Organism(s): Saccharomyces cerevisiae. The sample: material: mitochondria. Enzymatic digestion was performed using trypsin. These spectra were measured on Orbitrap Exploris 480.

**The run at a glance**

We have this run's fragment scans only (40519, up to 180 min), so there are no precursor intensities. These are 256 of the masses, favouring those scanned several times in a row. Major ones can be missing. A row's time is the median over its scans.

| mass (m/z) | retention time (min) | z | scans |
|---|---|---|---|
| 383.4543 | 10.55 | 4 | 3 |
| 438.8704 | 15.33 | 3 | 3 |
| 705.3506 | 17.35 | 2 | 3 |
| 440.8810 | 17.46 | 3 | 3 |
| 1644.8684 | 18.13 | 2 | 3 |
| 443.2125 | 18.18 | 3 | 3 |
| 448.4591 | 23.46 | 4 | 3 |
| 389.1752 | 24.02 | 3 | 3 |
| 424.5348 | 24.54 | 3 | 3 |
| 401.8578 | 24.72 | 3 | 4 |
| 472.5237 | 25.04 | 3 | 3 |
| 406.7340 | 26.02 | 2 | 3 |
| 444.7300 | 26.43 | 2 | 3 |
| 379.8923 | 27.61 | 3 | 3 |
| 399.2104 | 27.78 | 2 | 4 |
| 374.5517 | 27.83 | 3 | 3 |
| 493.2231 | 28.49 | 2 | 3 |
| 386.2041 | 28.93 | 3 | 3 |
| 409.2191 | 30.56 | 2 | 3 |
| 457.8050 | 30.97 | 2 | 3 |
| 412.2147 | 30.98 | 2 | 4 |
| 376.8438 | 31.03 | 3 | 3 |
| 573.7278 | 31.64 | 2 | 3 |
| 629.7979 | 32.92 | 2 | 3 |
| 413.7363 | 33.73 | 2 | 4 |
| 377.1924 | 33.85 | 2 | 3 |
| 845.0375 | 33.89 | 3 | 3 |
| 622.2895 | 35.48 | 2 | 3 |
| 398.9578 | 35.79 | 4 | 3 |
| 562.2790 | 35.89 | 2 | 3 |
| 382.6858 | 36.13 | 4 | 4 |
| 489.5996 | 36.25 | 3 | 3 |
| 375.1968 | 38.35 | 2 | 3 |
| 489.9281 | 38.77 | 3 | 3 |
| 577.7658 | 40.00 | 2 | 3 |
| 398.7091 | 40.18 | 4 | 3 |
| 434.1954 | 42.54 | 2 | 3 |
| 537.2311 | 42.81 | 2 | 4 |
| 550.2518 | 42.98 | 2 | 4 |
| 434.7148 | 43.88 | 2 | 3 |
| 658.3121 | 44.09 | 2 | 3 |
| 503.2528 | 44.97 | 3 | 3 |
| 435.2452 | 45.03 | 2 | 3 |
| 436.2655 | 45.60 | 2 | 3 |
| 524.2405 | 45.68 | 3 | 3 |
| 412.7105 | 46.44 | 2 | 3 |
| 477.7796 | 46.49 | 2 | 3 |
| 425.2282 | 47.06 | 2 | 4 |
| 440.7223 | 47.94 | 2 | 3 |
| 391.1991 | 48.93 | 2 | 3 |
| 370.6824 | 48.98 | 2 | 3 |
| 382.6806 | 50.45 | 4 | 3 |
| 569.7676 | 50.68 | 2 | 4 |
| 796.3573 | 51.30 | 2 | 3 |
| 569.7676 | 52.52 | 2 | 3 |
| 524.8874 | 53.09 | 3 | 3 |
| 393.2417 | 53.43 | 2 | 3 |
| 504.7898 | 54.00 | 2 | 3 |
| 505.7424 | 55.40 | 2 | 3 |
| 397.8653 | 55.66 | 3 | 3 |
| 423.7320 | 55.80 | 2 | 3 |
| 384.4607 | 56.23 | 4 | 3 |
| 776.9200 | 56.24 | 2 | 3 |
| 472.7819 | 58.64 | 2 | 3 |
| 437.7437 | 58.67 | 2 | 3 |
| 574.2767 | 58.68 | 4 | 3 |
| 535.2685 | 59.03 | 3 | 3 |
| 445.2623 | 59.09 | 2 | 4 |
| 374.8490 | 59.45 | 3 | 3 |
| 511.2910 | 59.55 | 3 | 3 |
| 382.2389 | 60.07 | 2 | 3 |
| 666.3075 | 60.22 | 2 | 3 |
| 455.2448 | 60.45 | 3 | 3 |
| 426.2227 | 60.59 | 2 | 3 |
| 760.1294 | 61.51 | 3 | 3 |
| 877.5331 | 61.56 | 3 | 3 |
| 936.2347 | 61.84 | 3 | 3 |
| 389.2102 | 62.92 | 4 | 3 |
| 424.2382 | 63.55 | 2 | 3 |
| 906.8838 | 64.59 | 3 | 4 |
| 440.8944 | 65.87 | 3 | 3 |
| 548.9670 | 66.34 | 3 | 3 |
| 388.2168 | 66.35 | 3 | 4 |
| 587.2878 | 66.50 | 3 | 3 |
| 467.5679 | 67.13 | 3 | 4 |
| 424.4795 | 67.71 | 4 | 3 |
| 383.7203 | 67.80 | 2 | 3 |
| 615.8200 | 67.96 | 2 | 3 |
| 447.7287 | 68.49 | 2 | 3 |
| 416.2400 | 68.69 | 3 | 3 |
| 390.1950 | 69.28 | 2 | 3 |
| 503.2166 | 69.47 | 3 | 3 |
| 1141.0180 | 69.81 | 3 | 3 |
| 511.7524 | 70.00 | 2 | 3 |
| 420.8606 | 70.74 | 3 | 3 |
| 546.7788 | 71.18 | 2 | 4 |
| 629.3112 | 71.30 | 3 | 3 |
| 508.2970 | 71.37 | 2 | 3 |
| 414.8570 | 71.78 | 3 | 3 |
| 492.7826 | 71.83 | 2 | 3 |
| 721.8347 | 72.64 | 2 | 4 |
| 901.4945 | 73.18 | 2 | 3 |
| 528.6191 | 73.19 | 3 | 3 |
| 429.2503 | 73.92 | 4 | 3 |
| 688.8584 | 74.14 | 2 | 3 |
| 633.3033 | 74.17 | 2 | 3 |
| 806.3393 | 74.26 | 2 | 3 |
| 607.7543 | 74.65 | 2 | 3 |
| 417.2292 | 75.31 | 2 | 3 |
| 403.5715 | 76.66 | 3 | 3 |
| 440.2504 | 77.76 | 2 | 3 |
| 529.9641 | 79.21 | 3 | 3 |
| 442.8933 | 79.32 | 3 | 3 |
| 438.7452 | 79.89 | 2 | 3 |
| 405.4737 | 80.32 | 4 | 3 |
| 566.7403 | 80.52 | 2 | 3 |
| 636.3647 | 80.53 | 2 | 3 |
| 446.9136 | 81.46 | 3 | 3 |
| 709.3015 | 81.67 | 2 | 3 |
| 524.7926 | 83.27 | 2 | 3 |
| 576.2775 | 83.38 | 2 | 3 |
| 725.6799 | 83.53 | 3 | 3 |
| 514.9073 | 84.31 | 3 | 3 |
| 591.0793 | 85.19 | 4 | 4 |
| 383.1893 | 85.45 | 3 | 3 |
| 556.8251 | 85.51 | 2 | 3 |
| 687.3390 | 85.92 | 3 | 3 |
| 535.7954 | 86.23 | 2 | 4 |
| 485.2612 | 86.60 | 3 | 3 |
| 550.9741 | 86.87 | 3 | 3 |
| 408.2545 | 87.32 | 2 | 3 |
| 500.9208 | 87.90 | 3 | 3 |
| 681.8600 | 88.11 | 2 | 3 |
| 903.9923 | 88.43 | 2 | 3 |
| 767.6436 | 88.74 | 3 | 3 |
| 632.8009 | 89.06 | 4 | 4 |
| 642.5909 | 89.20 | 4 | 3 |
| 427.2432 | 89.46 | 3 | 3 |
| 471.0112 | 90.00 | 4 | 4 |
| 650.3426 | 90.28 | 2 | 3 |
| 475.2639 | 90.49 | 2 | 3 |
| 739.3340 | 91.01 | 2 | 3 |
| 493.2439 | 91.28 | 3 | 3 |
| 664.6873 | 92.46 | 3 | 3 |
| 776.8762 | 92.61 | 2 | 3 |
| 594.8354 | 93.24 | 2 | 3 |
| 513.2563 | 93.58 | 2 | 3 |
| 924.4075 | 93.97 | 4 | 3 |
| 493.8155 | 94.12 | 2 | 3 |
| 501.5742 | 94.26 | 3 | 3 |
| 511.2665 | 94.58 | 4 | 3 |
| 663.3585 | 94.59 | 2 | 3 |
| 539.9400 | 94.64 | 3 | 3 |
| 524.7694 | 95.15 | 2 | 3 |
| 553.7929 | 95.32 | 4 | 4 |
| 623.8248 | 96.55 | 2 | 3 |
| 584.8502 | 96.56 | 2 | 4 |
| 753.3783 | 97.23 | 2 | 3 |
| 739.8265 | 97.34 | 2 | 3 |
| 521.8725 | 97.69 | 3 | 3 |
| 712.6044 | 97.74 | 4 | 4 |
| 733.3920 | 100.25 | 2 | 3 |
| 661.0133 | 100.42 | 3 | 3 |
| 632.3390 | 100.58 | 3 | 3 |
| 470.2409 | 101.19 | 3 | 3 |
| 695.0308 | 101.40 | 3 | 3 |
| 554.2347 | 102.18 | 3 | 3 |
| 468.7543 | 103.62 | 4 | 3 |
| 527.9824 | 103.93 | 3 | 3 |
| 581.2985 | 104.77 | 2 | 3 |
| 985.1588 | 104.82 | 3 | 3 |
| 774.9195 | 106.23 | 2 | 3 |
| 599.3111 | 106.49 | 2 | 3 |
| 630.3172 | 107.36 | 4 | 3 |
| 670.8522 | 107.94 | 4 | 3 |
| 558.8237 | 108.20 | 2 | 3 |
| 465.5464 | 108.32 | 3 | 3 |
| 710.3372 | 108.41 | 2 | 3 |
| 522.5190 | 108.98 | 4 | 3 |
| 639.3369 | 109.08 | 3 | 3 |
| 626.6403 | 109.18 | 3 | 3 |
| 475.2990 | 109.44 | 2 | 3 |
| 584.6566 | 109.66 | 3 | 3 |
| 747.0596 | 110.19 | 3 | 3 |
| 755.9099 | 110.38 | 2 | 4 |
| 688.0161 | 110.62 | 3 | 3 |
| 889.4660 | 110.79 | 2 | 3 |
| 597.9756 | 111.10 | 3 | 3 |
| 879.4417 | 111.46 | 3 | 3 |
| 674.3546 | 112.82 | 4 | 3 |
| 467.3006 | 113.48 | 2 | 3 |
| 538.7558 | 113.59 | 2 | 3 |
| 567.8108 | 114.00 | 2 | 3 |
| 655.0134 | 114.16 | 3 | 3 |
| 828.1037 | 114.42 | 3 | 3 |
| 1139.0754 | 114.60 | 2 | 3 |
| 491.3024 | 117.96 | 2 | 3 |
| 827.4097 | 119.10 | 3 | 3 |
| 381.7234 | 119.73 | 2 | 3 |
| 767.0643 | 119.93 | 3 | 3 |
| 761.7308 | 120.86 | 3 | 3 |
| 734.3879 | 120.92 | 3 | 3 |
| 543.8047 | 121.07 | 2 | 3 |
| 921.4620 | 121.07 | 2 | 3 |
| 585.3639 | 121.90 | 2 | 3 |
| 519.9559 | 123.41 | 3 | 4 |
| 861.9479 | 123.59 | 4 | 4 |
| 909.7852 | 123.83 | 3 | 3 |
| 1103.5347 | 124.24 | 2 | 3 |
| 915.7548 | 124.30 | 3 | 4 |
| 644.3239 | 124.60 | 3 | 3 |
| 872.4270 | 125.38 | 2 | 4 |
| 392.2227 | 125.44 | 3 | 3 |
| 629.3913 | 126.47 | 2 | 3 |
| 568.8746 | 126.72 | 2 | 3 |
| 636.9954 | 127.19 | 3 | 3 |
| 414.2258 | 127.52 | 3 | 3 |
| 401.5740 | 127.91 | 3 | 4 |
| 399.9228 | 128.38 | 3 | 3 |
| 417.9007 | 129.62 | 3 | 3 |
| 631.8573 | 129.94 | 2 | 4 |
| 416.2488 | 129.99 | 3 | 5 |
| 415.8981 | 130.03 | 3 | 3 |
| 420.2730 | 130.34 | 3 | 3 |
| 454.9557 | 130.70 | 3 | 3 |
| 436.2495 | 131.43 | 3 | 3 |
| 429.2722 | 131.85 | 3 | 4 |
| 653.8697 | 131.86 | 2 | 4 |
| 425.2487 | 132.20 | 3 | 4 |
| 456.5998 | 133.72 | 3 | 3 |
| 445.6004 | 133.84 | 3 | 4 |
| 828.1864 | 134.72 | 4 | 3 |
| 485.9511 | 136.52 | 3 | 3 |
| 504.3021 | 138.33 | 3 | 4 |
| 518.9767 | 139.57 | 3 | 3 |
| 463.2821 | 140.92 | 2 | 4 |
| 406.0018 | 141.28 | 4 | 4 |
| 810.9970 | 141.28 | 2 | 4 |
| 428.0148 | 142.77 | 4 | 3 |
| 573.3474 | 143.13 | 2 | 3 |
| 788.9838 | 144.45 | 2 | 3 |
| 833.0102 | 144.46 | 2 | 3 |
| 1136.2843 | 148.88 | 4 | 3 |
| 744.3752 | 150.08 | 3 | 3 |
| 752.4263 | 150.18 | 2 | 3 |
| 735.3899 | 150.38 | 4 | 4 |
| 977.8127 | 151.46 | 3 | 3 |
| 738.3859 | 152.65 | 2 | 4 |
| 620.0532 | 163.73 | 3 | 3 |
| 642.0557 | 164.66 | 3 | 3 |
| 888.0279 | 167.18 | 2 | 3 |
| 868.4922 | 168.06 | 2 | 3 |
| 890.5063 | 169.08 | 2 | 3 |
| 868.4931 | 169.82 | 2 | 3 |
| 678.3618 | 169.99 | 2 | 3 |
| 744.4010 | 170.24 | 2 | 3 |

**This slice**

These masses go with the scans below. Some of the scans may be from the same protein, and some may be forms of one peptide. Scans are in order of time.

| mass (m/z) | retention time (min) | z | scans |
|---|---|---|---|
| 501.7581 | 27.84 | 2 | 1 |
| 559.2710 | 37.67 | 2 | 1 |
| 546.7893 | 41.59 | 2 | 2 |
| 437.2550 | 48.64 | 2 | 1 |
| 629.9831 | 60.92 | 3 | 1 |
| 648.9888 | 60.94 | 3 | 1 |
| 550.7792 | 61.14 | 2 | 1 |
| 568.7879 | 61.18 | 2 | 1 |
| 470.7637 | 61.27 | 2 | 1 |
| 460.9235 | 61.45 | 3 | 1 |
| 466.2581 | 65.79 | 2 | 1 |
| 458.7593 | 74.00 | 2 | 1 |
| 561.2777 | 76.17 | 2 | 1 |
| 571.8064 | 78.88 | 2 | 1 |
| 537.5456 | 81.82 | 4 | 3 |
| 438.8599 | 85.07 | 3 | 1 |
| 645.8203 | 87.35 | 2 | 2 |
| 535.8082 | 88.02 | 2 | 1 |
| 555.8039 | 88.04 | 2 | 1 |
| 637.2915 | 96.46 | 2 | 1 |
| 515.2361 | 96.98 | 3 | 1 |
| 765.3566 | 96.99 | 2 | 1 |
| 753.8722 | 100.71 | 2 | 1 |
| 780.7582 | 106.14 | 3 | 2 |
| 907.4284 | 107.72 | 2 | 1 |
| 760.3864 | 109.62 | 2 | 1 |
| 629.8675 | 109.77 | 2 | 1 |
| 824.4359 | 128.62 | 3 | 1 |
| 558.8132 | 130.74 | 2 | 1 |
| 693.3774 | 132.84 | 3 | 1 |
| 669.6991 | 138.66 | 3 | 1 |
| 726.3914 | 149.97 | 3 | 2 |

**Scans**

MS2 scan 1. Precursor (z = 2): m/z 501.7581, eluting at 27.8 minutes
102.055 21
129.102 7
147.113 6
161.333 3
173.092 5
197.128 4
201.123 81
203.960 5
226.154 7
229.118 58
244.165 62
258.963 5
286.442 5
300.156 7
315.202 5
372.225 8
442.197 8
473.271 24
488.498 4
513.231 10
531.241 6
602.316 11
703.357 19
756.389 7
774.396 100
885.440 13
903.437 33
Ion assignments: 774.396 [y(8)], 201.123 [a(2)], 244.165 [y(2)], 229.118 [b(2)], 903.437 [y(9)], 473.271 [y(5)], 102.055 [immonium E], 703.357 [y(7)], 885.440 [y(9)-H2O], 602.316 [y(6)], 372.225 [y(4)], 226.154 [y(2)-H2O], 129.102 [y(1)-H2O], 300.156 [b(3)], 756.389 [y(8)-H2O], 147.113 [y(1)], 315.202 [y(3)], 173.092 [AT internal]
Candidate: VEATETGAPK
How sure: secure
Alternatives: none
Protein: ATP synthase subunit gamma, mitochondrial (ATP3, P38077)

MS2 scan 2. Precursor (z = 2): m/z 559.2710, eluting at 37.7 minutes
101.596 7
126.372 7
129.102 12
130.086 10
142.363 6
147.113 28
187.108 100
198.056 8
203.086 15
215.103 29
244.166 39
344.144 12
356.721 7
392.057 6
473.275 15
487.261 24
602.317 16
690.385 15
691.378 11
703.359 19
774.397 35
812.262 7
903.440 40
Relative to scan 1, the neutral mass is about 115.03 Da heavier. Recurring here: scan 1's y(1), y(2), y(5), y(6), y(7), y(8) and y(9). Shifted by that mass: that scan's b(2) to 344.144 (b(3) here).
Ion assignments: 187.108 [a(2)], 903.440 [y(9)], 244.166 [y(2)], 774.397 [y(8)], 215.103 [b(2)], 147.113 [y(1)], 703.359 [y(7)], 602.317 [y(6)], 473.275 [y(5)], 129.102 [y(1)-H2O], 344.144 [b(3)], 130.086 [y(1)-NH3]
Candidate: DVEATETGAPK
How sure: secure
Alternatives: none
Protein: ATP synthase subunit gamma, mitochondrial (ATP3, P38077)

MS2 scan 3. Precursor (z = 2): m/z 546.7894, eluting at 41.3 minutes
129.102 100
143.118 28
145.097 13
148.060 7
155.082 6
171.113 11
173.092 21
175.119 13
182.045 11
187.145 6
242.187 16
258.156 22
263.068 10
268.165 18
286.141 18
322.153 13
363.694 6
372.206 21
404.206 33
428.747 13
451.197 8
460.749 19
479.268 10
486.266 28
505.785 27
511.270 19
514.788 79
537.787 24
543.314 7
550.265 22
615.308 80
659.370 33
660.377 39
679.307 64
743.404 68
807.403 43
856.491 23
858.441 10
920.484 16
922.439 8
Ion assignments: 615.308 [y(5)-CH4SO], 514.788 [precursor-CH4SO^2], 743.404 [y(6)-CH4SO], 679.307 [y(5)], 807.403 [y(6)], 404.206 [y(6)^2], 486.266 [y(4)-CH4SO], 537.787 [precursor-H2O^2], 856.491 [y(7)-CH4SO], 550.265 [y(4)], 258.156 [y(2)-CH4SO], 173.092 [b(2)], 372.206 [y(6)-CH4SO^2], 460.749 [y(7)^2], 511.270 [y(8)^2], 268.165 [b(3)-H2O], 920.484 [y(7)], 175.119 [y(1)], 322.153 [y(2)], 145.097 [a(2)], 428.747 [y(7)-CH4SO^2], 451.197 [y(3)], 543.314 [b(5)], 155.082 [b(2)-H2O]
Candidate: ATLKEVEM[Oxidation]R
How sure: secure
Alternatives: none
Protein: ATP synthase subunit gamma, mitochondrial (ATP3, P38077)

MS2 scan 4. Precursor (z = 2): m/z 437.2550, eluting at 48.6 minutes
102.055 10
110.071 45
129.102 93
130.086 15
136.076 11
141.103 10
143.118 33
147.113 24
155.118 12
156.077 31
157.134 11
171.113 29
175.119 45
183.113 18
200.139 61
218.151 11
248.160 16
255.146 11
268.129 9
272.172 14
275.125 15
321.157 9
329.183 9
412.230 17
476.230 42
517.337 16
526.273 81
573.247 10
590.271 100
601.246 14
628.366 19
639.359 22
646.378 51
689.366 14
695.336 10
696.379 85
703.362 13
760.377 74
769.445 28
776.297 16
Ion assignments: 129.102 [y(1)-H2O], 200.139 [a(2)], 646.378 [y(5)], 147.113 [y(1)], 628.366 [y(5)-H2O], 517.337 [y(4)], 248.160 [y(2)], 130.086 [y(1)-NH3], 102.055 [immonium E], 329.183 [a(3)]
Candidate: NIEK[Formyl]ITK
How sure: probable
Alternatives: none
Protein: ATP synthase subunit gamma, mitochondrial (ATP3, P38077)

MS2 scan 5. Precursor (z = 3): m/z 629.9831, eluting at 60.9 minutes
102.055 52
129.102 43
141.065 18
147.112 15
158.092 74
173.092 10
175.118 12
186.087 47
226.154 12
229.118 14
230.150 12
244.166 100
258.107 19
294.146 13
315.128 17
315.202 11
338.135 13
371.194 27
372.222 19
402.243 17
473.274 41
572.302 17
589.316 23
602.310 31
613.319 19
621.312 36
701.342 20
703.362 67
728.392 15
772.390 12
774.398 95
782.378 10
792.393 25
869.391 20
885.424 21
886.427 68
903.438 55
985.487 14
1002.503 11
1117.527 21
Compared with scan 2, the neutral mass is about 770.40 Da heavier. Shared peaks include that scan's y(1), y(2), y(5), y(6), y(7), y(8) and y(9). Shifted by that mass: that scan's b(2) to 985.487 (b(9) here).
Ion assignments: 244.166 [y(2)], 774.398 [y(8)], 158.092 [a(2)], 886.427 [b(8)], 703.362 [y(7)], 903.438 [y(9)], 102.055 [immonium E], 186.087 [b(2)], 129.102 [y(1)-H2O], 473.274 [y(5)], 602.310 [y(6)], 885.424 [y(9)-H2O], 1117.527 [y(11)], 869.391 [b(8)-NH3], 372.222 [y(4)], 315.128 [b(3)], 147.112 [y(1)], 229.118 [LD internal], 985.487 [b(9)], 226.154 [y(2)-H2O], 230.150 [TK internal], 315.202 [y(3)], 1002.503 [y(10)], 173.092 [AT internal]
Candidate: NAETKNLDVEATETGAPK
How sure: secure
Alternatives: none
Protein: ATP synthase subunit gamma, mitochondrial (ATP3, P38077)

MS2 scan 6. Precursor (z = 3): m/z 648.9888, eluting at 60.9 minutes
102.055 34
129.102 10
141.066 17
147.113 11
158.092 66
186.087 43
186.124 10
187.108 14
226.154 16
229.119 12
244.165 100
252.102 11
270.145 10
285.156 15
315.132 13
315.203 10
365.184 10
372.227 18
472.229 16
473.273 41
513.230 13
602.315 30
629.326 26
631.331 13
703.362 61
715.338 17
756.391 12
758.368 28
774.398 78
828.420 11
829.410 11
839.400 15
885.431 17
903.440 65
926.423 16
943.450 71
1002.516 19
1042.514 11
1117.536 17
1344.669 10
Against scan 5, the neutral mass is about 57.02 Da heavier. Recurring here: that scan's y(4), y(5), y(6), y(7), y(8), y(9), y(10) and y(11). Shifted by that mass: scan 5's b(8) to 943.450, b(9) to 1042.514.
Ion assignments: 244.165 [y(2)], 774.398 [y(8)], 943.450 [b(8)], 158.092 [a(2)], 903.440 [y(9)], 703.362 [y(7)], 186.087 [b(2)], 473.273 [y(5)], 102.055 [immonium E], 602.315 [y(6)], 1002.516 [y(10)], 372.227 [y(4)], 885.431 [y(9)-H2O], 1117.536 [y(11)], 715.338 [b(6)], 472.229 [b(8)^2], 926.423 [b(8)-NH3], 226.154 [y(2)-H2O], 315.132 [b(3)], 756.391 [y(8)-H2O], 229.119 [LD internal], 147.113 [y(1)], 1042.514 [b(9)], 828.420 [b(7)], 315.203 [y(3)], 129.102 [y(1)-H2O], 1344.669 [y(13)]
Candidate: NAETK[Carbamidomethyl]NLDVEATETGAPK
How sure: favoured
Alternatives: none
Protein: ATP synthase subunit gamma, mitochondrial (ATP3, P38077), if the peptide is right

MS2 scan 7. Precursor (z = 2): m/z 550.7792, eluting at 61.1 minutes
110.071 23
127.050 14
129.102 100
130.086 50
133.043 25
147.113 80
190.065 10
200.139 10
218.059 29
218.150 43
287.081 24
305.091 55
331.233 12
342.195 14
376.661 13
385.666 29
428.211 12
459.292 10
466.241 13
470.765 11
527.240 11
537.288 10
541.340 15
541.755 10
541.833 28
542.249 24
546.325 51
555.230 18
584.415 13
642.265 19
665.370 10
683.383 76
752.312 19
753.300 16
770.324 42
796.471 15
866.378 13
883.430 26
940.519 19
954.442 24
Ion assignments: 129.102 [y(1)-H2O], 147.113 [y(1)], 683.383 [y(6)], 305.091 [b(3)], 546.325 [y(5)], 130.086 [y(1)-NH3], 218.150 [y(2)], 770.324 [b(7)], 385.666 [b(7)^2], 218.059 [b(2)], 133.043 [a(1)], 287.081 [b(3)-H2O], 954.442 [b(9)], 110.071 [immonium H], 940.519 [y(9)], 752.312 [b(7)-H2O], 642.265 [b(6)], 555.230 [b(5)], 753.300 [b(7)-NH3], 796.471 [y(7)], 342.195 [y(6)^2], 376.661 [b(7)-H2O^2], 466.241 [IHSQ internal], 866.378 [b(8)-NH3], 331.233 [y(3)], 470.765 [y(9)^2], 527.240 [a(5)], 459.292 [y(4)], 200.139 [y(2)-H2O], 190.065 [a(2)], 665.370 [y(6)-H2O]
Candidate: C[Carbamidomethyl]GSIHSQLAK
How sure: secure
Alternatives: none
Protein: ATP synthase subunit gamma, mitochondrial (ATP3, P38077)

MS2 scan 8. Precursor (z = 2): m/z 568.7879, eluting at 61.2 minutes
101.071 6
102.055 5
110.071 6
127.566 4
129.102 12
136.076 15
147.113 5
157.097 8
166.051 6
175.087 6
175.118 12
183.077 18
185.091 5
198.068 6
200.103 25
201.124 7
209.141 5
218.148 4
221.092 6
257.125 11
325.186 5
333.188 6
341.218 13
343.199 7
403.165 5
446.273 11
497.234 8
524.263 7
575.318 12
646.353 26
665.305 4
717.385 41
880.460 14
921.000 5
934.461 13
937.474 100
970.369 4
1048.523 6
Ion assignments: 937.474 [y(9)], 717.385 [y(7)], 646.353 [y(6)], 200.103 [b(2)], 183.077 [b(2)-NH3], 136.076 [immonium Y], 880.460 [y(8)], 575.318 [y(5)], 175.118 [y(1)], 257.125 [b(3)], 446.273 [y(4)], 524.263 [y(10)-H2O^2], 201.124 [IS internal], 333.188 [y(3)], 221.092 [GY internal], 101.071 [immonium Q], 403.165 [b(4)-NH3], 102.055 [immonium E]
Candidate: AQGYAAEISAR
How sure: secure
Alternatives: none
Protein: ATP synthase subunit gamma, mitochondrial (ATP3, P38077)

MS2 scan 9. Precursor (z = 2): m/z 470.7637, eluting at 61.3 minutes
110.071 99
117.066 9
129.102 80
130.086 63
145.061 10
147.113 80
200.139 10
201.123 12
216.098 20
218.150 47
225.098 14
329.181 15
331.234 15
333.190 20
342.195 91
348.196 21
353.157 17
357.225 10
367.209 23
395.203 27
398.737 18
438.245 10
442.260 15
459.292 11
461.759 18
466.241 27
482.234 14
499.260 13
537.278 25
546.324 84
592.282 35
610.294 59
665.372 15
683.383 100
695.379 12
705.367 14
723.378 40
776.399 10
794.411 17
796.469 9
Compared with scan 7, the neutral mass is about 160.03 Da lighter. Shared peaks include scan 7's y(1), y(2), y(3), y(4), y(5), y(6), y(6)^2 and y(7). Shifted by that mass: scan 7's b(3) to 145.061 (b(2) here), b(5) to 395.203 (b(4) here), b(6) to 482.234 (b(5) here), b(7) to 610.294 (b(6) here), b(9) to 794.411 (b(8) here).
Ion assignments: 683.383 [y(6)], 110.071 [immonium H], 342.195 [y(6)^2], 546.324 [y(5)], 147.113 [y(1)], 129.102 [y(1)-H2O], 130.086 [y(1)-NH3], 610.294 [b(6)], 218.150 [y(2)], 723.378 [b(7)], 592.282 [b(6)-H2O], 466.241 [IHSQ internal], 395.203 [b(4)], 367.209 [a(4)], 216.098 [SQ internal], 333.190 [y(6)-H2O^2], 461.759 [precursor-H2O^2], 398.737 [y(7)^2], 353.157 [HSQ internal], 794.411 [b(8)], 331.234 [y(3)], 329.181 [SQL internal], 665.372 [y(6)-H2O], 225.098 [HS internal], 482.234 [b(5)], 705.367 [b(7)-H2O], 201.123 [y(2)-NH3], 695.379 [a(7)], 459.292 [y(4)], 776.399 [b(8)-H2O], 145.061 [b(2)], 200.139 [y(2)-H2O], 796.469 [y(7)], 117.066 [a(2)]
Candidate: GSIHSQLAK
How sure: secure
Alternatives: none
Protein: ATP synthase subunit gamma, mitochondrial (ATP3, P38077)

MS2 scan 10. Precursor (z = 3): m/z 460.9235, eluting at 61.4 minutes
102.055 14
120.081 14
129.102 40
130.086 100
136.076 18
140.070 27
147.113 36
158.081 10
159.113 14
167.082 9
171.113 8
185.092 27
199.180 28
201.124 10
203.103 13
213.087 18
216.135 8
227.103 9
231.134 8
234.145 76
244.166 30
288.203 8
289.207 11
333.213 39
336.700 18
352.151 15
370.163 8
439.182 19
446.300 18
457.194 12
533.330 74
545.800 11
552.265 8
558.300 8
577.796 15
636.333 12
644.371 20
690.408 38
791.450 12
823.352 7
Ion assignments: 130.086 [y(1)-NH3], 129.102 [y(1)-H2O], 147.113 [y(1)], 244.166 [y(2)], 199.180 [a(2)], 136.076 [immonium Y], 577.796 [y(10)^2], 636.333 [y(6)], 545.800 [y(10)-CH4SO^2]
Candidate: LLSVM[Oxidation]K[Carbamidomethyl]AGTYPK
How sure: outside chance
Alternatives: [Carbamidomethyl]-LLSVM[Oxidation]KAGTYPK - outside chance
Localization is not certain.
Protein: ATP synthase subunit gamma, mitochondrial (ATP3, P38077), if the peptide is right

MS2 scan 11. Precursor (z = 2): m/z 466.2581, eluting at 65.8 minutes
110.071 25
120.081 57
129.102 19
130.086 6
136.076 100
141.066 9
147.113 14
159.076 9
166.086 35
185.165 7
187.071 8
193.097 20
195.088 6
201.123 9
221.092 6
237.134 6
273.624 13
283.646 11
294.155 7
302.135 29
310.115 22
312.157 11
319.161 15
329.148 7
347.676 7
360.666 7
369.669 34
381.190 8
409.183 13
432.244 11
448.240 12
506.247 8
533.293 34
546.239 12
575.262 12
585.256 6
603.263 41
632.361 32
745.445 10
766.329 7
Ion assignments: 533.293 [y(5)], 632.361 [y(6)], 302.135 [y(3)-NH3], 129.102 [y(1)-H2O], 319.161 [y(3)], 147.113 [y(1)], 432.244 [y(4)], 745.445 [y(7)], 159.076 [a(2)], 187.071 [b(2)], 130.086 [y(1)-NH3]
Candidate: ADIVTIGDK
How sure: secure
Alternatives: none
Protein: ATP synthase subunit gamma, mitochondrial (ATP3, P38077)

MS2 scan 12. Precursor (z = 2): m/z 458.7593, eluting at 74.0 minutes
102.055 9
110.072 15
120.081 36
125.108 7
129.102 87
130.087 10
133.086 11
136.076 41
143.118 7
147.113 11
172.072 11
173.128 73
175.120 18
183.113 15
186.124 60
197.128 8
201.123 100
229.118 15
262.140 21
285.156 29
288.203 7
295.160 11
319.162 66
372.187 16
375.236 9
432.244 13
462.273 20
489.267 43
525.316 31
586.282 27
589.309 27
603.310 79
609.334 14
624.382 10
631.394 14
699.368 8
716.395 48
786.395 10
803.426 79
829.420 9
Ion assignments: 201.123 [b(2)], 803.426 [y(8)], 603.310 [y(6)], 173.128 [a(2)], 319.162 [y(3)], 186.124 [GK internal], 716.395 [y(7)], 489.267 [y(5)], 285.156 [ING internal], 586.282 [y(6)-NH3], 262.140 [y(2)], 372.187 [SING internal], 183.113 [b(2)-H2O], 432.244 [y(4)], 172.072 [NG internal], 786.395 [y(8)-NH3], 699.368 [y(7)-NH3]
Candidate: LSINGIGKD
How sure: secure
Alternatives: none
Protein: ATP synthase subunit gamma, mitochondrial (ATP3, P38077)

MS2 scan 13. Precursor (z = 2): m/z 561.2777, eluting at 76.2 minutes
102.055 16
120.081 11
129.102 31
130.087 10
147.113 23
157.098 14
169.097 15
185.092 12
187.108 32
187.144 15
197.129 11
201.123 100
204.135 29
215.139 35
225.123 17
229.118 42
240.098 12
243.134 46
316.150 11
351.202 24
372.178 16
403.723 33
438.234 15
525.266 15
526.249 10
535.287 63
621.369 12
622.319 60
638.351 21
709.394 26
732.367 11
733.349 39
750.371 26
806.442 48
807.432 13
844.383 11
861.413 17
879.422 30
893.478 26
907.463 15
Ion assignments: 535.287 [y(5)], 622.319 [y(6)], 243.134 [b(2)], 733.349 [y(7)-NH3], 215.139 [a(2)], 187.108 [y(2)-NH3], 129.102 [y(1)-H2O], 879.422 [y(8)], 204.135 [y(2)], 750.371 [y(7)], 351.202 [y(3)], 147.113 [y(1)], 225.123 [b(2)-H2O], 861.413 [y(8)-H2O], 372.178 [b(3)], 102.055 [a(1)], 438.234 [y(4)], 157.098 [SP-CO internal], 185.092 [SP internal], 120.081 [immonium F], 732.367 [y(7)-H2O], 130.087 [y(1)-NH3]
Candidate: [Formyl]-TIEQSPSFGK
How sure: probable
Alternatives: none
Protein: ATP synthase subunit gamma, mitochondrial (ATP3, P38077)

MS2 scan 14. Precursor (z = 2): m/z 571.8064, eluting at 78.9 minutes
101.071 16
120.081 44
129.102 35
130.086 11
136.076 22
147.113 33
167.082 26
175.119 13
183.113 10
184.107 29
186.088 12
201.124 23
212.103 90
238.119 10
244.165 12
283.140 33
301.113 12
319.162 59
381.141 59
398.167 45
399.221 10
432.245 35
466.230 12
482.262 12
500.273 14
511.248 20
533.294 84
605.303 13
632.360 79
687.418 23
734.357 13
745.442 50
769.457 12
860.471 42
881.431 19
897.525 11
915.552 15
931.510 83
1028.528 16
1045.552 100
Compared with scan 11, this peptide measures about 211.10 Da heavier. Recurring here: that scan's y(1), y(3), y(4), y(5), y(6) and y(7). Moved by the same mass: that scan's b(2) to 398.167 (b(4) here).
Ion assignments: 1045.552 [y(10)], 212.103 [b(2)], 533.294 [y(5)], 931.510 [y(9)], 632.360 [y(6)], 319.162 [y(3)], 381.141 [b(4)-NH3], 745.442 [y(7)], 398.167 [b(4)], 860.471 [y(8)], 129.102 [y(1)-H2O], 432.245 [y(4)], 283.140 [b(3)], 147.113 [y(1)], 184.107 [a(2)], 201.124 [VT internal], 511.248 [b(5)], 1028.528 [y(10)-NH3], 301.113 [NAD internal], 186.088 [NA internal], 130.086 [y(1)-NH3], 183.113 [VT-H2O internal], 399.221 [ADIV internal]
Candidate: PNADIVTIGDK
How sure: secure
Alternatives: none
Protein: ATP synthase subunit gamma, mitochondrial (ATP3, P38077)

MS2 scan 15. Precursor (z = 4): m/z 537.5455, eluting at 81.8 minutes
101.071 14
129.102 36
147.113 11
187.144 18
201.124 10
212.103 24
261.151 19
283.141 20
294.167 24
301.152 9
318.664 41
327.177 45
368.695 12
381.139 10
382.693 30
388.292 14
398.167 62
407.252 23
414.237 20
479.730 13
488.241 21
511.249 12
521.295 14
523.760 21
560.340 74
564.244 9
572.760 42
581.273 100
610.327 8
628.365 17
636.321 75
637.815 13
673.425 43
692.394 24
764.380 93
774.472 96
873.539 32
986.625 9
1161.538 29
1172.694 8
Ion assignments: 581.273 [b(10)^2], 774.472 [y(7)], 764.380 [b(6)], 636.321 [b(5)], 560.340 [y(5)], 398.167 [PNAD internal], 673.425 [y(6)], 572.760 [b(10)-NH3^2], 318.664 [b(5)^2], 129.102 [y(1)-H2O], 873.539 [y(8)], 382.693 [b(6)^2], 1161.538 [b(10)], 212.103 [PN internal], 294.167 [b(2)], 692.394 [y(13)^2], 407.252 [b(3)], 523.760 [b(9)^2], 488.241 [b(8)^2], 283.141 [PNA internal], 414.237 [IGDK internal], 261.151 [b(4)^2], 101.071 [immonium Q], 388.292 [y(3)], 521.295 [b(4)], 637.815 [b(11)^2], 479.730 [b(8)-NH3^2], 511.249 [PNADI internal], 147.113 [y(1)], 201.124 [VT internal], 986.625 [y(9)], 301.152 [GDK internal], 1172.694 [y(11)]
Candidate: RHLNDQPNADIVTIGDKIK
How sure: secure
Alternatives: none
Protein: ATP synthase subunit gamma, mitochondrial (ATP3, P38077)

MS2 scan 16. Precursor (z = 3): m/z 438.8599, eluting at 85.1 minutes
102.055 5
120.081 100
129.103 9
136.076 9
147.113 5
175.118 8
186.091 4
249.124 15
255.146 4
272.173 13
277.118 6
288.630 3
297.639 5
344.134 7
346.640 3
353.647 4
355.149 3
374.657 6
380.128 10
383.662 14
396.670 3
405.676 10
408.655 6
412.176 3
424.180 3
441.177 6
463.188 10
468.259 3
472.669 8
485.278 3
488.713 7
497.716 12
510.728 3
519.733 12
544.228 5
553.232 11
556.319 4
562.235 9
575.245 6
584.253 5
Ion assignments: 120.081 [immonium F], 249.124 [a(2)], 272.173 [y(2)], 519.733 [y(9)^2], 463.188 [y(8)^2], 405.676 [y(7)^2], 175.118 [y(1)], 277.118 [b(2)], 575.245 [y(10)-H2O^2], 102.055 [immonium E], 584.253 [y(10)^2], 556.319 [y(5)], 255.146 [y(2)-NH3], 468.259 [y(4)-NH3], 485.278 [y(4)], 396.670 [y(7)-H2O^2], 355.149 [y(6)^2], 346.640 [y(6)-NH3^2], 510.728 [y(9)-H2O^2]
Candidate: FEIDTDANVPR plus a calcium ion in place of two protons (+37.947 Da), site not determined
How sure: probable
Alternatives: none
Protein: ATP synthase subunit gamma, mitochondrial (ATP3, P38077)

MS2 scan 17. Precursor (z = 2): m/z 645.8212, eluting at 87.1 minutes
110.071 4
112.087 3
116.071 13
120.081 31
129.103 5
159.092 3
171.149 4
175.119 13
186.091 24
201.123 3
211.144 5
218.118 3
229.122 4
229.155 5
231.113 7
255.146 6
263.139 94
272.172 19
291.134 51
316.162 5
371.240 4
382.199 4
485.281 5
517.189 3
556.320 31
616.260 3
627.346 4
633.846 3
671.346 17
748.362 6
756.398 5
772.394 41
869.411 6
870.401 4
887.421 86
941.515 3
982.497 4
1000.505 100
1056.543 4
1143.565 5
Relative to scan 16, this peptide measures about 23.93 Da lighter. The peaks in common include scan 16's y(1), y(2), y(4) and y(5).
Ion assignments: 1000.505 [y(9)], 263.139 [a(2)], 887.421 [y(8)], 291.134 [b(2)], 772.394 [y(7)], 120.081 [immonium F], 556.320 [y(5)], 272.172 [y(2)], 671.346 [y(6)], 175.119 [y(1)], 869.411 [y(8)-H2O], 255.146 [y(2)-NH3], 1143.565 [y(10)], 485.281 [y(4)], 982.497 [y(9)-H2O], 870.401 [y(8)-NH3], 371.240 [y(3)], 112.087 [immonium R-NH3]
Candidate: FE[Methyl]IDTDANVPR
How sure: probable
Alternatives: none
Protein: ATP synthase subunit gamma, mitochondrial (ATP3, P38077)

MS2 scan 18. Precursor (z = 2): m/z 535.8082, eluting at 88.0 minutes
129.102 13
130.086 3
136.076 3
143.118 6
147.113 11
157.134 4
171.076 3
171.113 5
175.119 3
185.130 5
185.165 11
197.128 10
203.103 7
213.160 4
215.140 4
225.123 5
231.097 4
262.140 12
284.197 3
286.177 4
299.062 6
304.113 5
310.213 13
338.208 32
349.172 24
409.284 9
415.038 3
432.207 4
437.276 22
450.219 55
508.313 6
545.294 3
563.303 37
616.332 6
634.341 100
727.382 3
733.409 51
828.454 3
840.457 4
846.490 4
Ion assignments: 634.341 [y(6)], 450.219 [y(4)], 733.409 [y(7)], 563.303 [y(5)], 338.208 [b(3)], 349.172 [y(3)], 437.276 [b(4)], 129.102 [y(1)-H2O], 310.213 [a(3)], 262.140 [y(2)], 185.165 [IV-CO internal], 147.113 [y(1)], 197.128 [a(2)], 409.284 [a(4)], 143.118 [VA-CO internal], 508.313 [b(5)], 616.332 [y(6)-H2O], 171.113 [VA internal], 304.113 [TSD internal], 185.130 [AI internal], 225.123 [b(2)], 213.160 [IV internal], 157.134 [AI-CO internal], 215.140 [IT internal], 432.207 [y(4)-H2O], 846.490 [y(8)], 286.177 [AIT internal], 130.086 [y(1)-NH3], 284.197 [IVA internal], 545.294 [y(5)-H2O]
Candidate: [Glu->pyro-Glu]-ELIVAITSDK
How sure: favoured
Alternatives: none
Protein: ATP synthase subunit gamma, mitochondrial (ATP3, P38077), if the peptide is right

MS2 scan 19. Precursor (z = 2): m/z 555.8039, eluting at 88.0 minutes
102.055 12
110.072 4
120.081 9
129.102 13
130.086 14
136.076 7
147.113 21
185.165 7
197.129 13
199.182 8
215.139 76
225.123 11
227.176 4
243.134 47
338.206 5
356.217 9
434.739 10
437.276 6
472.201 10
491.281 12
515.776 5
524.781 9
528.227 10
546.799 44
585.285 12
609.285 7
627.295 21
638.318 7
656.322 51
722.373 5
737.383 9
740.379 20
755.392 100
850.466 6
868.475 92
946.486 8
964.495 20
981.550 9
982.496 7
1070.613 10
Ion assignments: 755.392 [y(7)], 868.475 [y(8)], 215.139 [a(2)], 656.322 [y(6)], 243.134 [b(2)], 546.799 [precursor-H2O^2], 147.113 [y(1)], 964.495 [b(9)], 130.086 [y(1)-NH3], 129.102 [y(1)-H2O], 585.285 [y(5)], 491.281 [y(9)^2], 102.055 [a(1)], 225.123 [b(2)-H2O], 434.739 [y(8)^2], 472.201 [y(4)], 981.550 [y(9)], 737.383 [y(7)-H2O], 356.217 [b(3)], 199.182 [LI-CO internal], 946.486 [b(9)-H2O], 638.318 [y(6)-H2O], 850.466 [y(8)-H2O], 437.276 [b(4)-H2O], 338.206 [b(3)-H2O], 227.176 [LI internal]
Candidate: ELIVAITSDK, carrying a sodium ion in place of a proton (+21.982 Da) at an undetermined site
How sure: probable
Alternatives: none
Protein: ATP synthase subunit gamma, mitochondrial (ATP3, P38077)

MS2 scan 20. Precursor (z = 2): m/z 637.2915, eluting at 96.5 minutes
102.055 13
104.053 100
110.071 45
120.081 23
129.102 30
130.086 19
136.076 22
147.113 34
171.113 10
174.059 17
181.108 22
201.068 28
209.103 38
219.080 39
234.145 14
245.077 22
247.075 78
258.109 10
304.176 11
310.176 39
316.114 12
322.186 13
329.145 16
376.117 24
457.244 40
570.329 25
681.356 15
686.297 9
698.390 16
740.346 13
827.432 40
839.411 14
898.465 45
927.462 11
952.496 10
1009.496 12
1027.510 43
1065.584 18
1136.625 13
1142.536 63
Ion assignments: 104.053 [immonium M], 247.075 [b(2)], 1142.536 [y(9)], 898.465 [y(7)], 1027.510 [y(8)], 457.244 [y(3)], 827.432 [y(6)], 219.080 [a(2)], 310.176 [y(2)], 147.113 [y(1)], 129.102 [y(1)-H2O], 570.329 [y(4)], 376.117 [b(3)], 120.081 [immonium F], 245.077 [DE internal], 136.076 [immonium Y], 130.086 [y(1)-NH3], 698.390 [y(5)], 329.145 [AEQ internal], 681.356 [y(5)-NH3], 102.055 [immonium E], 1009.496 [y(8)-H2O], 316.114 [DEA internal], 258.109 [EQ internal]
Candidate: MDEAEQLFYK
How sure: secure
Alternatives: none
Protein: ATP synthase subunit gamma, mitochondrial (ATP3, P38077)

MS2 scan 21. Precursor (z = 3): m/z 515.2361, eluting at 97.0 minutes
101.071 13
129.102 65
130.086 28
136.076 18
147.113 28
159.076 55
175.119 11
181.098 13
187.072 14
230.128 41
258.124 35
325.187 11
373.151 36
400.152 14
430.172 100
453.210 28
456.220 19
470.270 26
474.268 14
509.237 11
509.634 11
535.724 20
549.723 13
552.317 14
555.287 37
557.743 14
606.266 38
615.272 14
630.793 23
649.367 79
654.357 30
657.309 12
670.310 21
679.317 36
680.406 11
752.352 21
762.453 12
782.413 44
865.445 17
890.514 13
Ion assignments: 129.102 [y(1)-H2O], 159.076 [a(2)], 679.317 [y(12)^2], 130.086 [y(1)-NH3], 147.113 [y(1)], 630.793 [y(11)^2], 670.310 [y(12)-H2O^2], 187.072 [b(2)], 101.071 [immonium Q], 509.237 [precursor-H2O^3]
Candidate: DAPTFQESALIADK, carrying a calcium ion in place of two protons (+37.947 Da) at an undetermined site
How sure: uncertain
Alternatives: none
Protein: ATP synthase subunit gamma, mitochondrial (ATP3, P38077), if the peptide is right

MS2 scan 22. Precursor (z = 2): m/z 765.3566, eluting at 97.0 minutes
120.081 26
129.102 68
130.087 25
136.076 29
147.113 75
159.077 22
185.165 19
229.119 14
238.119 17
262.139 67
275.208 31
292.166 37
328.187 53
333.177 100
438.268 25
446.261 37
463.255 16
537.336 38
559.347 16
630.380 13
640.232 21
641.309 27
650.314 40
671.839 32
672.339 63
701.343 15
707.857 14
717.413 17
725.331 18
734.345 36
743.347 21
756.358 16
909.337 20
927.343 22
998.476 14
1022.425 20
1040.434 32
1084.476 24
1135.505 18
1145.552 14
Ion assignments: 333.177 [y(3)], 147.113 [y(1)], 129.102 [y(1)-H2O], 262.139 [y(2)], 446.261 [y(4)], 120.081 [immonium F], 130.087 [y(1)-NH3], 159.077 [a(2)], 717.413 [y(7)], 559.347 [y(5)], 756.358 [precursor-H2O^2], 1145.552 [y(10)], 998.476 [y(9)], 630.380 [y(6)]
Candidate: DAPTFQESALIADK, carrying an aluminium ion in place of three protons (+23.958 Da) at an undetermined site
How sure: probable
Alternatives: none
Protein: ATP synthase subunit gamma, mitochondrial (ATP3, P38077)

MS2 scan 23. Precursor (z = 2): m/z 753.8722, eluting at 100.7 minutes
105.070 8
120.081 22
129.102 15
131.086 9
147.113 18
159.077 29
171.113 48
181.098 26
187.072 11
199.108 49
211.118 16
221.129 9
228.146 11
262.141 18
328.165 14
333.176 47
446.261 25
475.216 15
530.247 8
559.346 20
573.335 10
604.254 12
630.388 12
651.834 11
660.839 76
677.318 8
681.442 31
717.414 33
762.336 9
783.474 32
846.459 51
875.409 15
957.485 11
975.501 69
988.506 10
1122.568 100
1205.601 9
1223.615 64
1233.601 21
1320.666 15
Relative to scan 22, the neutral mass is about 22.97 Da lighter. Shared peaks include scan 22's y(1), y(2), y(3), y(4), y(5), y(6) and y(7). Shifted by that mass: scan 22's y(9) to 975.501, y(10) to 1122.568.
Ion assignments: 1122.568 [y(10)], 660.839 [y(12)^2], 975.501 [y(9)], 1223.615 [y(11)], 846.459 [y(8)], 199.108 [PT internal], 171.113 [PT-CO internal], 333.176 [y(3)], 717.414 [y(7)], 159.077 [a(2)], 181.098 [PT-H2O internal], 446.261 [y(4)], 120.081 [immonium F], 559.346 [y(5)], 262.141 [y(2)], 147.113 [y(1)], 1320.666 [y(12)], 129.102 [y(1)-H2O], 475.216 [PTFQ[Deamidated] internal], 630.388 [y(6)], 957.485 [y(9)-H2O], 651.834 [y(12)-H2O^2], 187.072 [b(2)], 1205.601 [y(11)-H2O]
Candidate: DAPTFQ[Deamidated]ESALIADK
How sure: secure
Alternatives: none
Protein: ATP synthase subunit gamma, mitochondrial (ATP3, P38077)

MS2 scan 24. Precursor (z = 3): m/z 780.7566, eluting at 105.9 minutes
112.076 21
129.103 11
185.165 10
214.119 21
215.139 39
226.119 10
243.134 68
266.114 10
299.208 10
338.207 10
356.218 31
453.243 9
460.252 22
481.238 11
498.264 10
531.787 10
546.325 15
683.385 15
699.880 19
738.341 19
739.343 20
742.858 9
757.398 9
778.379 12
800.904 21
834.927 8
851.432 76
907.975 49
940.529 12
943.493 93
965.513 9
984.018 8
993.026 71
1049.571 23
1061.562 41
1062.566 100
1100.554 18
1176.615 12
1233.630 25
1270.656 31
Compared with scan 7, the neutral mass is about 1239.70 Da heavier. Shared peaks include that scan's y(5), y(6) and y(9).
Ion assignments: 943.493 [y(18)^2], 851.432 [y(16)^2], 993.026 [y(19)^2], 243.134 [b(2)], 907.975 [y(17)^2], 215.139 [a(2)], 1270.656 [y(12)], 356.218 [b(3)], 1049.571 [y(20)^2], 800.904 [y(15)^2], 699.880 [y(13)^2], 1100.554 [y(10)], 683.385 [y(6)], 546.325 [y(5)], 940.529 [y(9)], 129.103 [y(1)-H2O], 299.208 [KGL internal], 338.207 [b(3)-H2O], 757.398 [y(14)^2], 984.018 [y(19)-H2O^2]
Candidate: ELIVAITSDKGLC[Carbamidomethyl]GSIHSQLAK
How sure: secure
Alternatives: none
Protein: ATP synthase subunit gamma, mitochondrial (ATP3, P38077)

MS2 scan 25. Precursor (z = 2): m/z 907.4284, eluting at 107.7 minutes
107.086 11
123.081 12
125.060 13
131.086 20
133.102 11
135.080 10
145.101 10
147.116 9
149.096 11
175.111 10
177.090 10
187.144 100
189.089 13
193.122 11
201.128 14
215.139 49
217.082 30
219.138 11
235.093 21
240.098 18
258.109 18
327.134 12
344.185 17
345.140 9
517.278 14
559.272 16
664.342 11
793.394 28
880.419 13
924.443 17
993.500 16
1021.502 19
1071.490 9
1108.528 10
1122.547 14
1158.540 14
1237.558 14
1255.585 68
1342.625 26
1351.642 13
Ion assignments: 187.144 [a(2)], 1255.585 [y(11)], 215.139 [b(2)], 217.082 [y(2)-H2O], 1342.625 [y(12)], 235.093 [y(2)], 258.109 [EQ internal], 240.098 [EQ-H2O internal], 924.443 [y(8)], 344.185 [b(3)], 559.272 [b(5)], 1237.558 [y(11)-H2O], 517.278 [PSFGK internal], 1158.540 [y(10)], 1351.642 [b(12)], 664.342 [PSFGKF internal], 345.140 [EQS internal], 1071.490 [y(9)]
Candidate: TIEQSPSFGKFEIDTD
How sure: secure
Alternatives: none
Protein: ATP synthase subunit gamma, mitochondrial (ATP3, P38077)

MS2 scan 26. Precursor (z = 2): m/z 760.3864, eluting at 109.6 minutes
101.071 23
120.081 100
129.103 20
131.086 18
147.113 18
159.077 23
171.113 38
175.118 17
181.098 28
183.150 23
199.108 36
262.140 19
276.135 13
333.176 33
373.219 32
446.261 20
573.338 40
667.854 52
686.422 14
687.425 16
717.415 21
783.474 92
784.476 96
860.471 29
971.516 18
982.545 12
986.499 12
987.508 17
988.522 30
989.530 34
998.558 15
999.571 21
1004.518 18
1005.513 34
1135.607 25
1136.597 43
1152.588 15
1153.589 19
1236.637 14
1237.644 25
Compared with scan 22, the neutral mass is about 9.94 Da lighter. Recurring here: that scan's y(1), y(2), y(3), y(4) and y(7). Shifted by that mass: that scan's y(9) to 988.522, y(10) to 1135.607.
Ion assignments: 120.081 [immonium F], 989.530 [y(9) M+1], 333.176 [y(3)], 988.522 [y(9)], 860.471 [y(8)], 1135.607 [y(10)], 159.077 [a(2)], 101.071 [immonium Q], 717.415 [y(7)], 446.261 [y(4)], 129.103 [y(1)-H2O], 262.140 [y(2)], 147.113 [y(1)], 971.516 [y(9)-NH3], 1236.637 [y(11)]
Candidate: DAPTFQE[Methyl]SALIADK
How sure: probable
Alternatives: none
Protein: ATP synthase subunit gamma, mitochondrial (ATP3, P38077)

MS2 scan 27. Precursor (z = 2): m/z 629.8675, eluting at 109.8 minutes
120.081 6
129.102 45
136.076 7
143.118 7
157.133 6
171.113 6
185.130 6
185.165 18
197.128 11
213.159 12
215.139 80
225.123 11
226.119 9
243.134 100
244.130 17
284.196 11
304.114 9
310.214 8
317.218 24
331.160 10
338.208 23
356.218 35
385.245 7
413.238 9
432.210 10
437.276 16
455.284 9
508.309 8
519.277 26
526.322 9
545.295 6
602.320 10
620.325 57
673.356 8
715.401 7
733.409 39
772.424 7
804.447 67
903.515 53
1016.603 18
Against scan 19, the neutral mass is about 148.13 Da heavier. Shared peaks include scan 19's b(2) and b(3). Shifted by that mass: that scan's y(4) to 620.325 (y(6) here), y(5) to 733.409 (y(7) here), y(6) to 804.447 (y(8) here), y(7) to 903.515 (y(9) here), y(8) to 1016.603 (y(10) here).
Ion assignments: 243.134 [b(2)], 215.139 [a(2)], 804.447 [y(8)], 620.325 [y(6)], 903.515 [y(9)], 733.409 [y(7)], 356.218 [b(3)], 519.277 [y(5)], 317.218 [y(3)], 338.208 [b(3)-H2O], 1016.603 [y(10)], 185.165 [IV-CO internal], 244.130 [DK internal], 437.276 [b(4)-H2O], 213.159 [IV internal], 284.196 [IVA internal], 225.123 [b(2)-H2O], 432.210 [TSDK internal], 331.160 [SDK internal], 602.320 [y(6)-H2O], 455.284 [b(4)], 526.322 [b(5)], 304.114 [TSD internal], 508.309 [b(5)-H2O], 715.401 [y(7)-H2O], 385.245 [VAIT internal], 171.113 [y(2)-H2O], 185.130 [AI internal], 157.133 [AI-CO internal]
Candidate: ELIVAITSDKGL
How sure: secure
Alternatives: none
Protein: ATP synthase subunit gamma, mitochondrial (ATP3, P38077)

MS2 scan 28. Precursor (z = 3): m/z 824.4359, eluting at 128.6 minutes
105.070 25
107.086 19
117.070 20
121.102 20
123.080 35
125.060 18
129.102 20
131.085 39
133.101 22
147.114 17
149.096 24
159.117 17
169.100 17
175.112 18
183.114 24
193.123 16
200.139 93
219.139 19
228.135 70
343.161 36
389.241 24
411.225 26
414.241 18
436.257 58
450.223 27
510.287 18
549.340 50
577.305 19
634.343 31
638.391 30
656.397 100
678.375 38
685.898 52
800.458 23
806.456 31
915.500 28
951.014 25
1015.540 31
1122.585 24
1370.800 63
Ion assignments: 200.139 [a(2)], 228.135 [b(2)], 1370.800 [y(12)], 685.898 [y(12)^2], 343.161 [b(3)], 1015.540 [y(19)^2], 634.343 [y(6)], 638.391 [PK[Carbamidomethyl]ELI internal], 915.500 [y(17)^2], 450.223 [y(4)], 951.014 [y(18)^2], 1122.585 [y(21)^2], 800.458 [y(15)^2], 129.102 [y(1)-H2O], 147.114 [y(1)]
Candidate: NLDVEATETGAPK[Carbamidomethyl]ELIVAITSDK
How sure: outside chance
Alternatives: NLDVEATETGAPKE[Carbamidomethyl]LIVAITSDK - outside chance
Localization is not certain.
Protein: ATP synthase subunit gamma, mitochondrial (ATP3, P38077), if the peptide is right

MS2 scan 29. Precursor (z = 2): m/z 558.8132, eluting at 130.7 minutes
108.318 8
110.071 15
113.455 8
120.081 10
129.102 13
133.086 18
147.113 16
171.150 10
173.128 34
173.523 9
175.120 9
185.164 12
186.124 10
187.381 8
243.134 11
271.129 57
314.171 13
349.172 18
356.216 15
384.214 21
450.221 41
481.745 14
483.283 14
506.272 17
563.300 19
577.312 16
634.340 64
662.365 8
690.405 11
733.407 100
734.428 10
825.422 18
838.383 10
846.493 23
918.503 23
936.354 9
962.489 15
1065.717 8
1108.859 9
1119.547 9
Ion assignments: 733.407 [y(7)], 634.340 [y(6)], 271.129 [b(2)], 450.221 [y(4)], 846.493 [y(8)], 384.214 [b(3)], 563.300 [y(5)], 349.172 [y(3)], 147.113 [y(1)], 356.216 [a(3)], 483.283 [b(4)], 129.102 [y(1)-H2O], 243.134 [a(2)]
Candidate: [Formyl]-ELIVAITSDK
How sure: probable
Alternatives: none
Protein: ATP synthase subunit gamma, mitochondrial (ATP3, P38077)

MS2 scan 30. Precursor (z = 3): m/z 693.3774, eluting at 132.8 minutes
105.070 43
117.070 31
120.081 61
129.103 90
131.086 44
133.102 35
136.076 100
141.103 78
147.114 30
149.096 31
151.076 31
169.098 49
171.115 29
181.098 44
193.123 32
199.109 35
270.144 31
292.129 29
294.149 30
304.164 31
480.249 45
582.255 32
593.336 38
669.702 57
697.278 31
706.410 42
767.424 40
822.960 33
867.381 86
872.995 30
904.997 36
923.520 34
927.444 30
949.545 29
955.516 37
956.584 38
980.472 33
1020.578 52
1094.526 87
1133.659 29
Ion assignments: 129.103 [y(1)-H2O], 141.103 [a(2)], 120.081 [immonium F], 669.702 [y(18)^3], 1020.578 [y(9)], 169.098 [b(2)], 480.249 [y(4)], 181.098 [PT-H2O internal], 706.410 [y(6)], 767.424 [y(14)^2], 593.336 [y(5)], 956.584 [y(9)-CH4SO], 955.516 [y(17)^2], 904.997 [y(16)^2], 199.109 [PT internal], 923.520 [y(17)-CH4SO^2], 822.960 [y(15)-NH3^2], 270.144 [b(3)], 927.444 [b(9)-H2O], 872.995 [y(16)-CH4SO^2], 294.149 [y(2)], 147.114 [y(1)], 949.545 [y(8)], 1133.659 [y(10)]
Candidate: APTFQESALIADKLLSVM[Oxidation]K
How sure: secure
Alternatives: none
Protein: ATP synthase subunit gamma, mitochondrial (ATP3, P38077)

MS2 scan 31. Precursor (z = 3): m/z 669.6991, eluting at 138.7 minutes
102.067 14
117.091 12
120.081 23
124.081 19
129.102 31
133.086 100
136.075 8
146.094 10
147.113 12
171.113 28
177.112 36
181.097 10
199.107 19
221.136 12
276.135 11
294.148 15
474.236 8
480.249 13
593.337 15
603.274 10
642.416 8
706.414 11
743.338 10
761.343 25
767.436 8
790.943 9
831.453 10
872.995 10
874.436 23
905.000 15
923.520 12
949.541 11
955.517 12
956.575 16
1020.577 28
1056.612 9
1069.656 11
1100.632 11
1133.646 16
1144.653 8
Relative to scan 30, the neutral mass is about 71.03 Da lighter. Shared peaks include scan 30's y(5), y(6), y(8), y(9), y(10), y(14)^2, y(16)^2 and y(17)^2. Shifted by that mass: that scan's b(3) to 199.107 (b(2) here).
Ion assignments: 129.102 [y(1)-H2O], 1020.577 [y(9)], 171.113 [a(2)], 761.343 [b(7)], 874.436 [b(8)], 120.081 [immonium F], 199.107 [b(2)], 956.575 [y(9)-CH4SO], 1133.646 [y(10)], 905.000 [y(16)^2], 294.148 [y(2)], 593.337 [y(5)], 480.249 [y(4)], 923.520 [y(17)-CH4SO^2], 147.113 [y(1)], 955.517 [y(17)^2], 1069.656 [y(10)-CH4SO], 949.541 [y(8)], 276.135 [FQ internal], 706.414 [y(6)], 603.274 [b(5)], 872.995 [y(16)-CH4SO^2], 831.453 [y(15)^2], 743.338 [b(7)-H2O], 181.097 [b(2)-H2O], 767.436 [y(14)^2], 642.416 [y(6)-CH4SO], 474.236 [b(4)]
Candidate: PTFQESALIADKLLSVM[Oxidation]K
How sure: secure
Alternatives: none
Protein: ATP synthase subunit gamma, mitochondrial (ATP3, P38077)

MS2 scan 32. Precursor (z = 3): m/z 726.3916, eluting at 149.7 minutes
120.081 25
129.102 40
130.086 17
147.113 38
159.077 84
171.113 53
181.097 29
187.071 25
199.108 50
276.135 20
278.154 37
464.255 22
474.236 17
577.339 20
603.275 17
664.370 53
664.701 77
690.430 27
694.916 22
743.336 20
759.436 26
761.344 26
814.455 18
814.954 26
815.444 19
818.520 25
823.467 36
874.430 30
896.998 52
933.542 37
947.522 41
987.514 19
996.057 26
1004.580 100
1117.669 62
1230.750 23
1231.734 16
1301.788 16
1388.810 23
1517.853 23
Compared with scan 23, the neutral mass is about 670.42 Da heavier. Shared peaks include scan 23's b(2) and y(1). Moved by the same mass, divided by the ion's charge: scan 23's y(12)^2 to 996.057 (y(18)^2 here).
Ion assignments: 1004.580 [y(9)], 159.077 [a(2)], 664.701 [y(18)^3 M+1], 1117.669 [y(10)], 664.370 [y(18)^3], 171.113 [PT-CO internal], 896.998 [y(16)^2], 199.108 [PT internal], 947.522 [y(17)^2], 129.102 [y(1)-H2O], 147.113 [y(1)], 933.542 [y(8)], 278.154 [y(2)], 823.467 [y(15)^2], 181.097 [PT-H2O internal], 690.430 [y(6)], 996.057 [y(18)^2], 759.436 [y(14)^2], 814.954 [y(15)-NH3^2], 120.081 [immonium F], 187.071 [b(2)], 818.520 [y(7)], 1230.750 [y(11)], 1517.853 [y(14)], 1388.810 [y(13)], 464.255 [y(4)], 694.916 [y(13)^2], 276.135 [FQ internal], 577.339 [y(5)], 814.455 [y(15)-H2O^2], 474.236 [PTFQ internal], 603.275 [PTFQE internal], 130.086 [y(1)-NH3], 1301.788 [y(12)]
Candidate: DAPTFQESALIADKLLSVMK
How sure: secure
Alternatives: none
Protein: ATP synthase subunit gamma, mitochondrial (ATP3, P38077)

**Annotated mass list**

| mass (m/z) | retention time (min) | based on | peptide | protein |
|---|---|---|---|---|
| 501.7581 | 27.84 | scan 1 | VEATETGAPK | ATP3 |
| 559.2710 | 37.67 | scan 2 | DVEATETGAPK | ATP3 |
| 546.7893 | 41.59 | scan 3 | ATLKEVEM[Oxidation]R | ATP3 |
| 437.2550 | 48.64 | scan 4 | NIEK[Formyl]ITK | ATP3 |
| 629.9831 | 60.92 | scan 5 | NAETKNLDVEATETGAPK | ATP3 |
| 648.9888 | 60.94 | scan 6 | NAETK[Carbamidomethyl]NLDVEATETGAPK (uncertain) | ATP3, if the peptide is right |
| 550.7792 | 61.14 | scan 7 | C[Carbamidomethyl]GSIHSQLAK | ATP3 |
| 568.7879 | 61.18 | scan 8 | AQGYAAEISAR | ATP3 |
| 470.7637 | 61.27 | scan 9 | GSIHSQLAK | ATP3 |
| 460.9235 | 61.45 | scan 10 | LLSVM[Oxidation]K[Carbamidomethyl]AGTYPK (only a guess) | ATP3, if the peptide is right |
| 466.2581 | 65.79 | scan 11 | ADIVTIGDK | ATP3 |
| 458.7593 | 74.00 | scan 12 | LSINGIGKD | ATP3 |
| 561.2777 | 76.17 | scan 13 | [Formyl]-TIEQSPSFGK | ATP3 |
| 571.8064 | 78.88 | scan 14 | PNADIVTIGDK | ATP3 |
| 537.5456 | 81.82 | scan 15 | RHLNDQPNADIVTIGDKIK | ATP3 |
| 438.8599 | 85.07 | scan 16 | FEIDTDANVPR plus a calcium ion in place of two protons (+37.947 Da), site not determined | ATP3 |
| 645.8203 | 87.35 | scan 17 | FE[Methyl]IDTDANVPR | ATP3 |
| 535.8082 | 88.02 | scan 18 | [Glu->pyro-Glu]-ELIVAITSDK (uncertain) | ATP3, if the peptide is right |
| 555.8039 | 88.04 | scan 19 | ELIVAITSDK plus a sodium ion in place of a proton (+21.982 Da), site not determined | ATP3 |
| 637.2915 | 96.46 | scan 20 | MDEAEQLFYK | ATP3 |
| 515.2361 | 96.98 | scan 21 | DAPTFQESALIADK and a calcium ion in place of two protons (+37.947 Da), position not fixed by the fragments (only a guess) | ATP3, if the peptide is right |
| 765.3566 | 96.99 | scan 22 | DAPTFQESALIADK plus an aluminium ion in place of three protons (+23.958 Da), site not determined | ATP3 |
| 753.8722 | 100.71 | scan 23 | DAPTFQ[Deamidated]ESALIADK | ATP3 |
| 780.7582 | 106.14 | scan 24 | ELIVAITSDKGLC[Carbamidomethyl]GSIHSQLAK | ATP3 |
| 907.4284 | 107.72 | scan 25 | TIEQSPSFGKFEIDTD | ATP3 |
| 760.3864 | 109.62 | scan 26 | DAPTFQE[Methyl]SALIADK | ATP3 |
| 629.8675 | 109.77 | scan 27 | ELIVAITSDKGL | ATP3 |
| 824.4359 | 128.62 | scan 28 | NLDVEATETGAPK[Carbamidomethyl]ELIVAITSDK (only a guess) | ATP3, if the peptide is right |
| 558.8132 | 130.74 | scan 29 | [Formyl]-ELIVAITSDK | ATP3 |
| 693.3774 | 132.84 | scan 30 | APTFQESALIADKLLSVM[Oxidation]K | ATP3 |
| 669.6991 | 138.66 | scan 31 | PTFQESALIADKLLSVM[Oxidation]K | ATP3 |
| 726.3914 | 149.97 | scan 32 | DAPTFQESALIADKLLSVMK | ATP3 |

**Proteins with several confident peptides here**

- Scans 1, 2, 3, 4, 5, 7, 8, 9, 11, 12, 13, 14, 15, 16, 17, 19, 20, 22, 23, 24, 25, 26, 27, 29, 30, 31 and 32: 23 peptides of ATP synthase subunit gamma, mitochondrial (ATP3, P38077). These scans cover residues 34-42, 48-54, 77-126, 130-148, 161-188, 220-240 and 256-266 of its 311 residues. Scans 6, 10, 18, 21 and 28 may belong here too.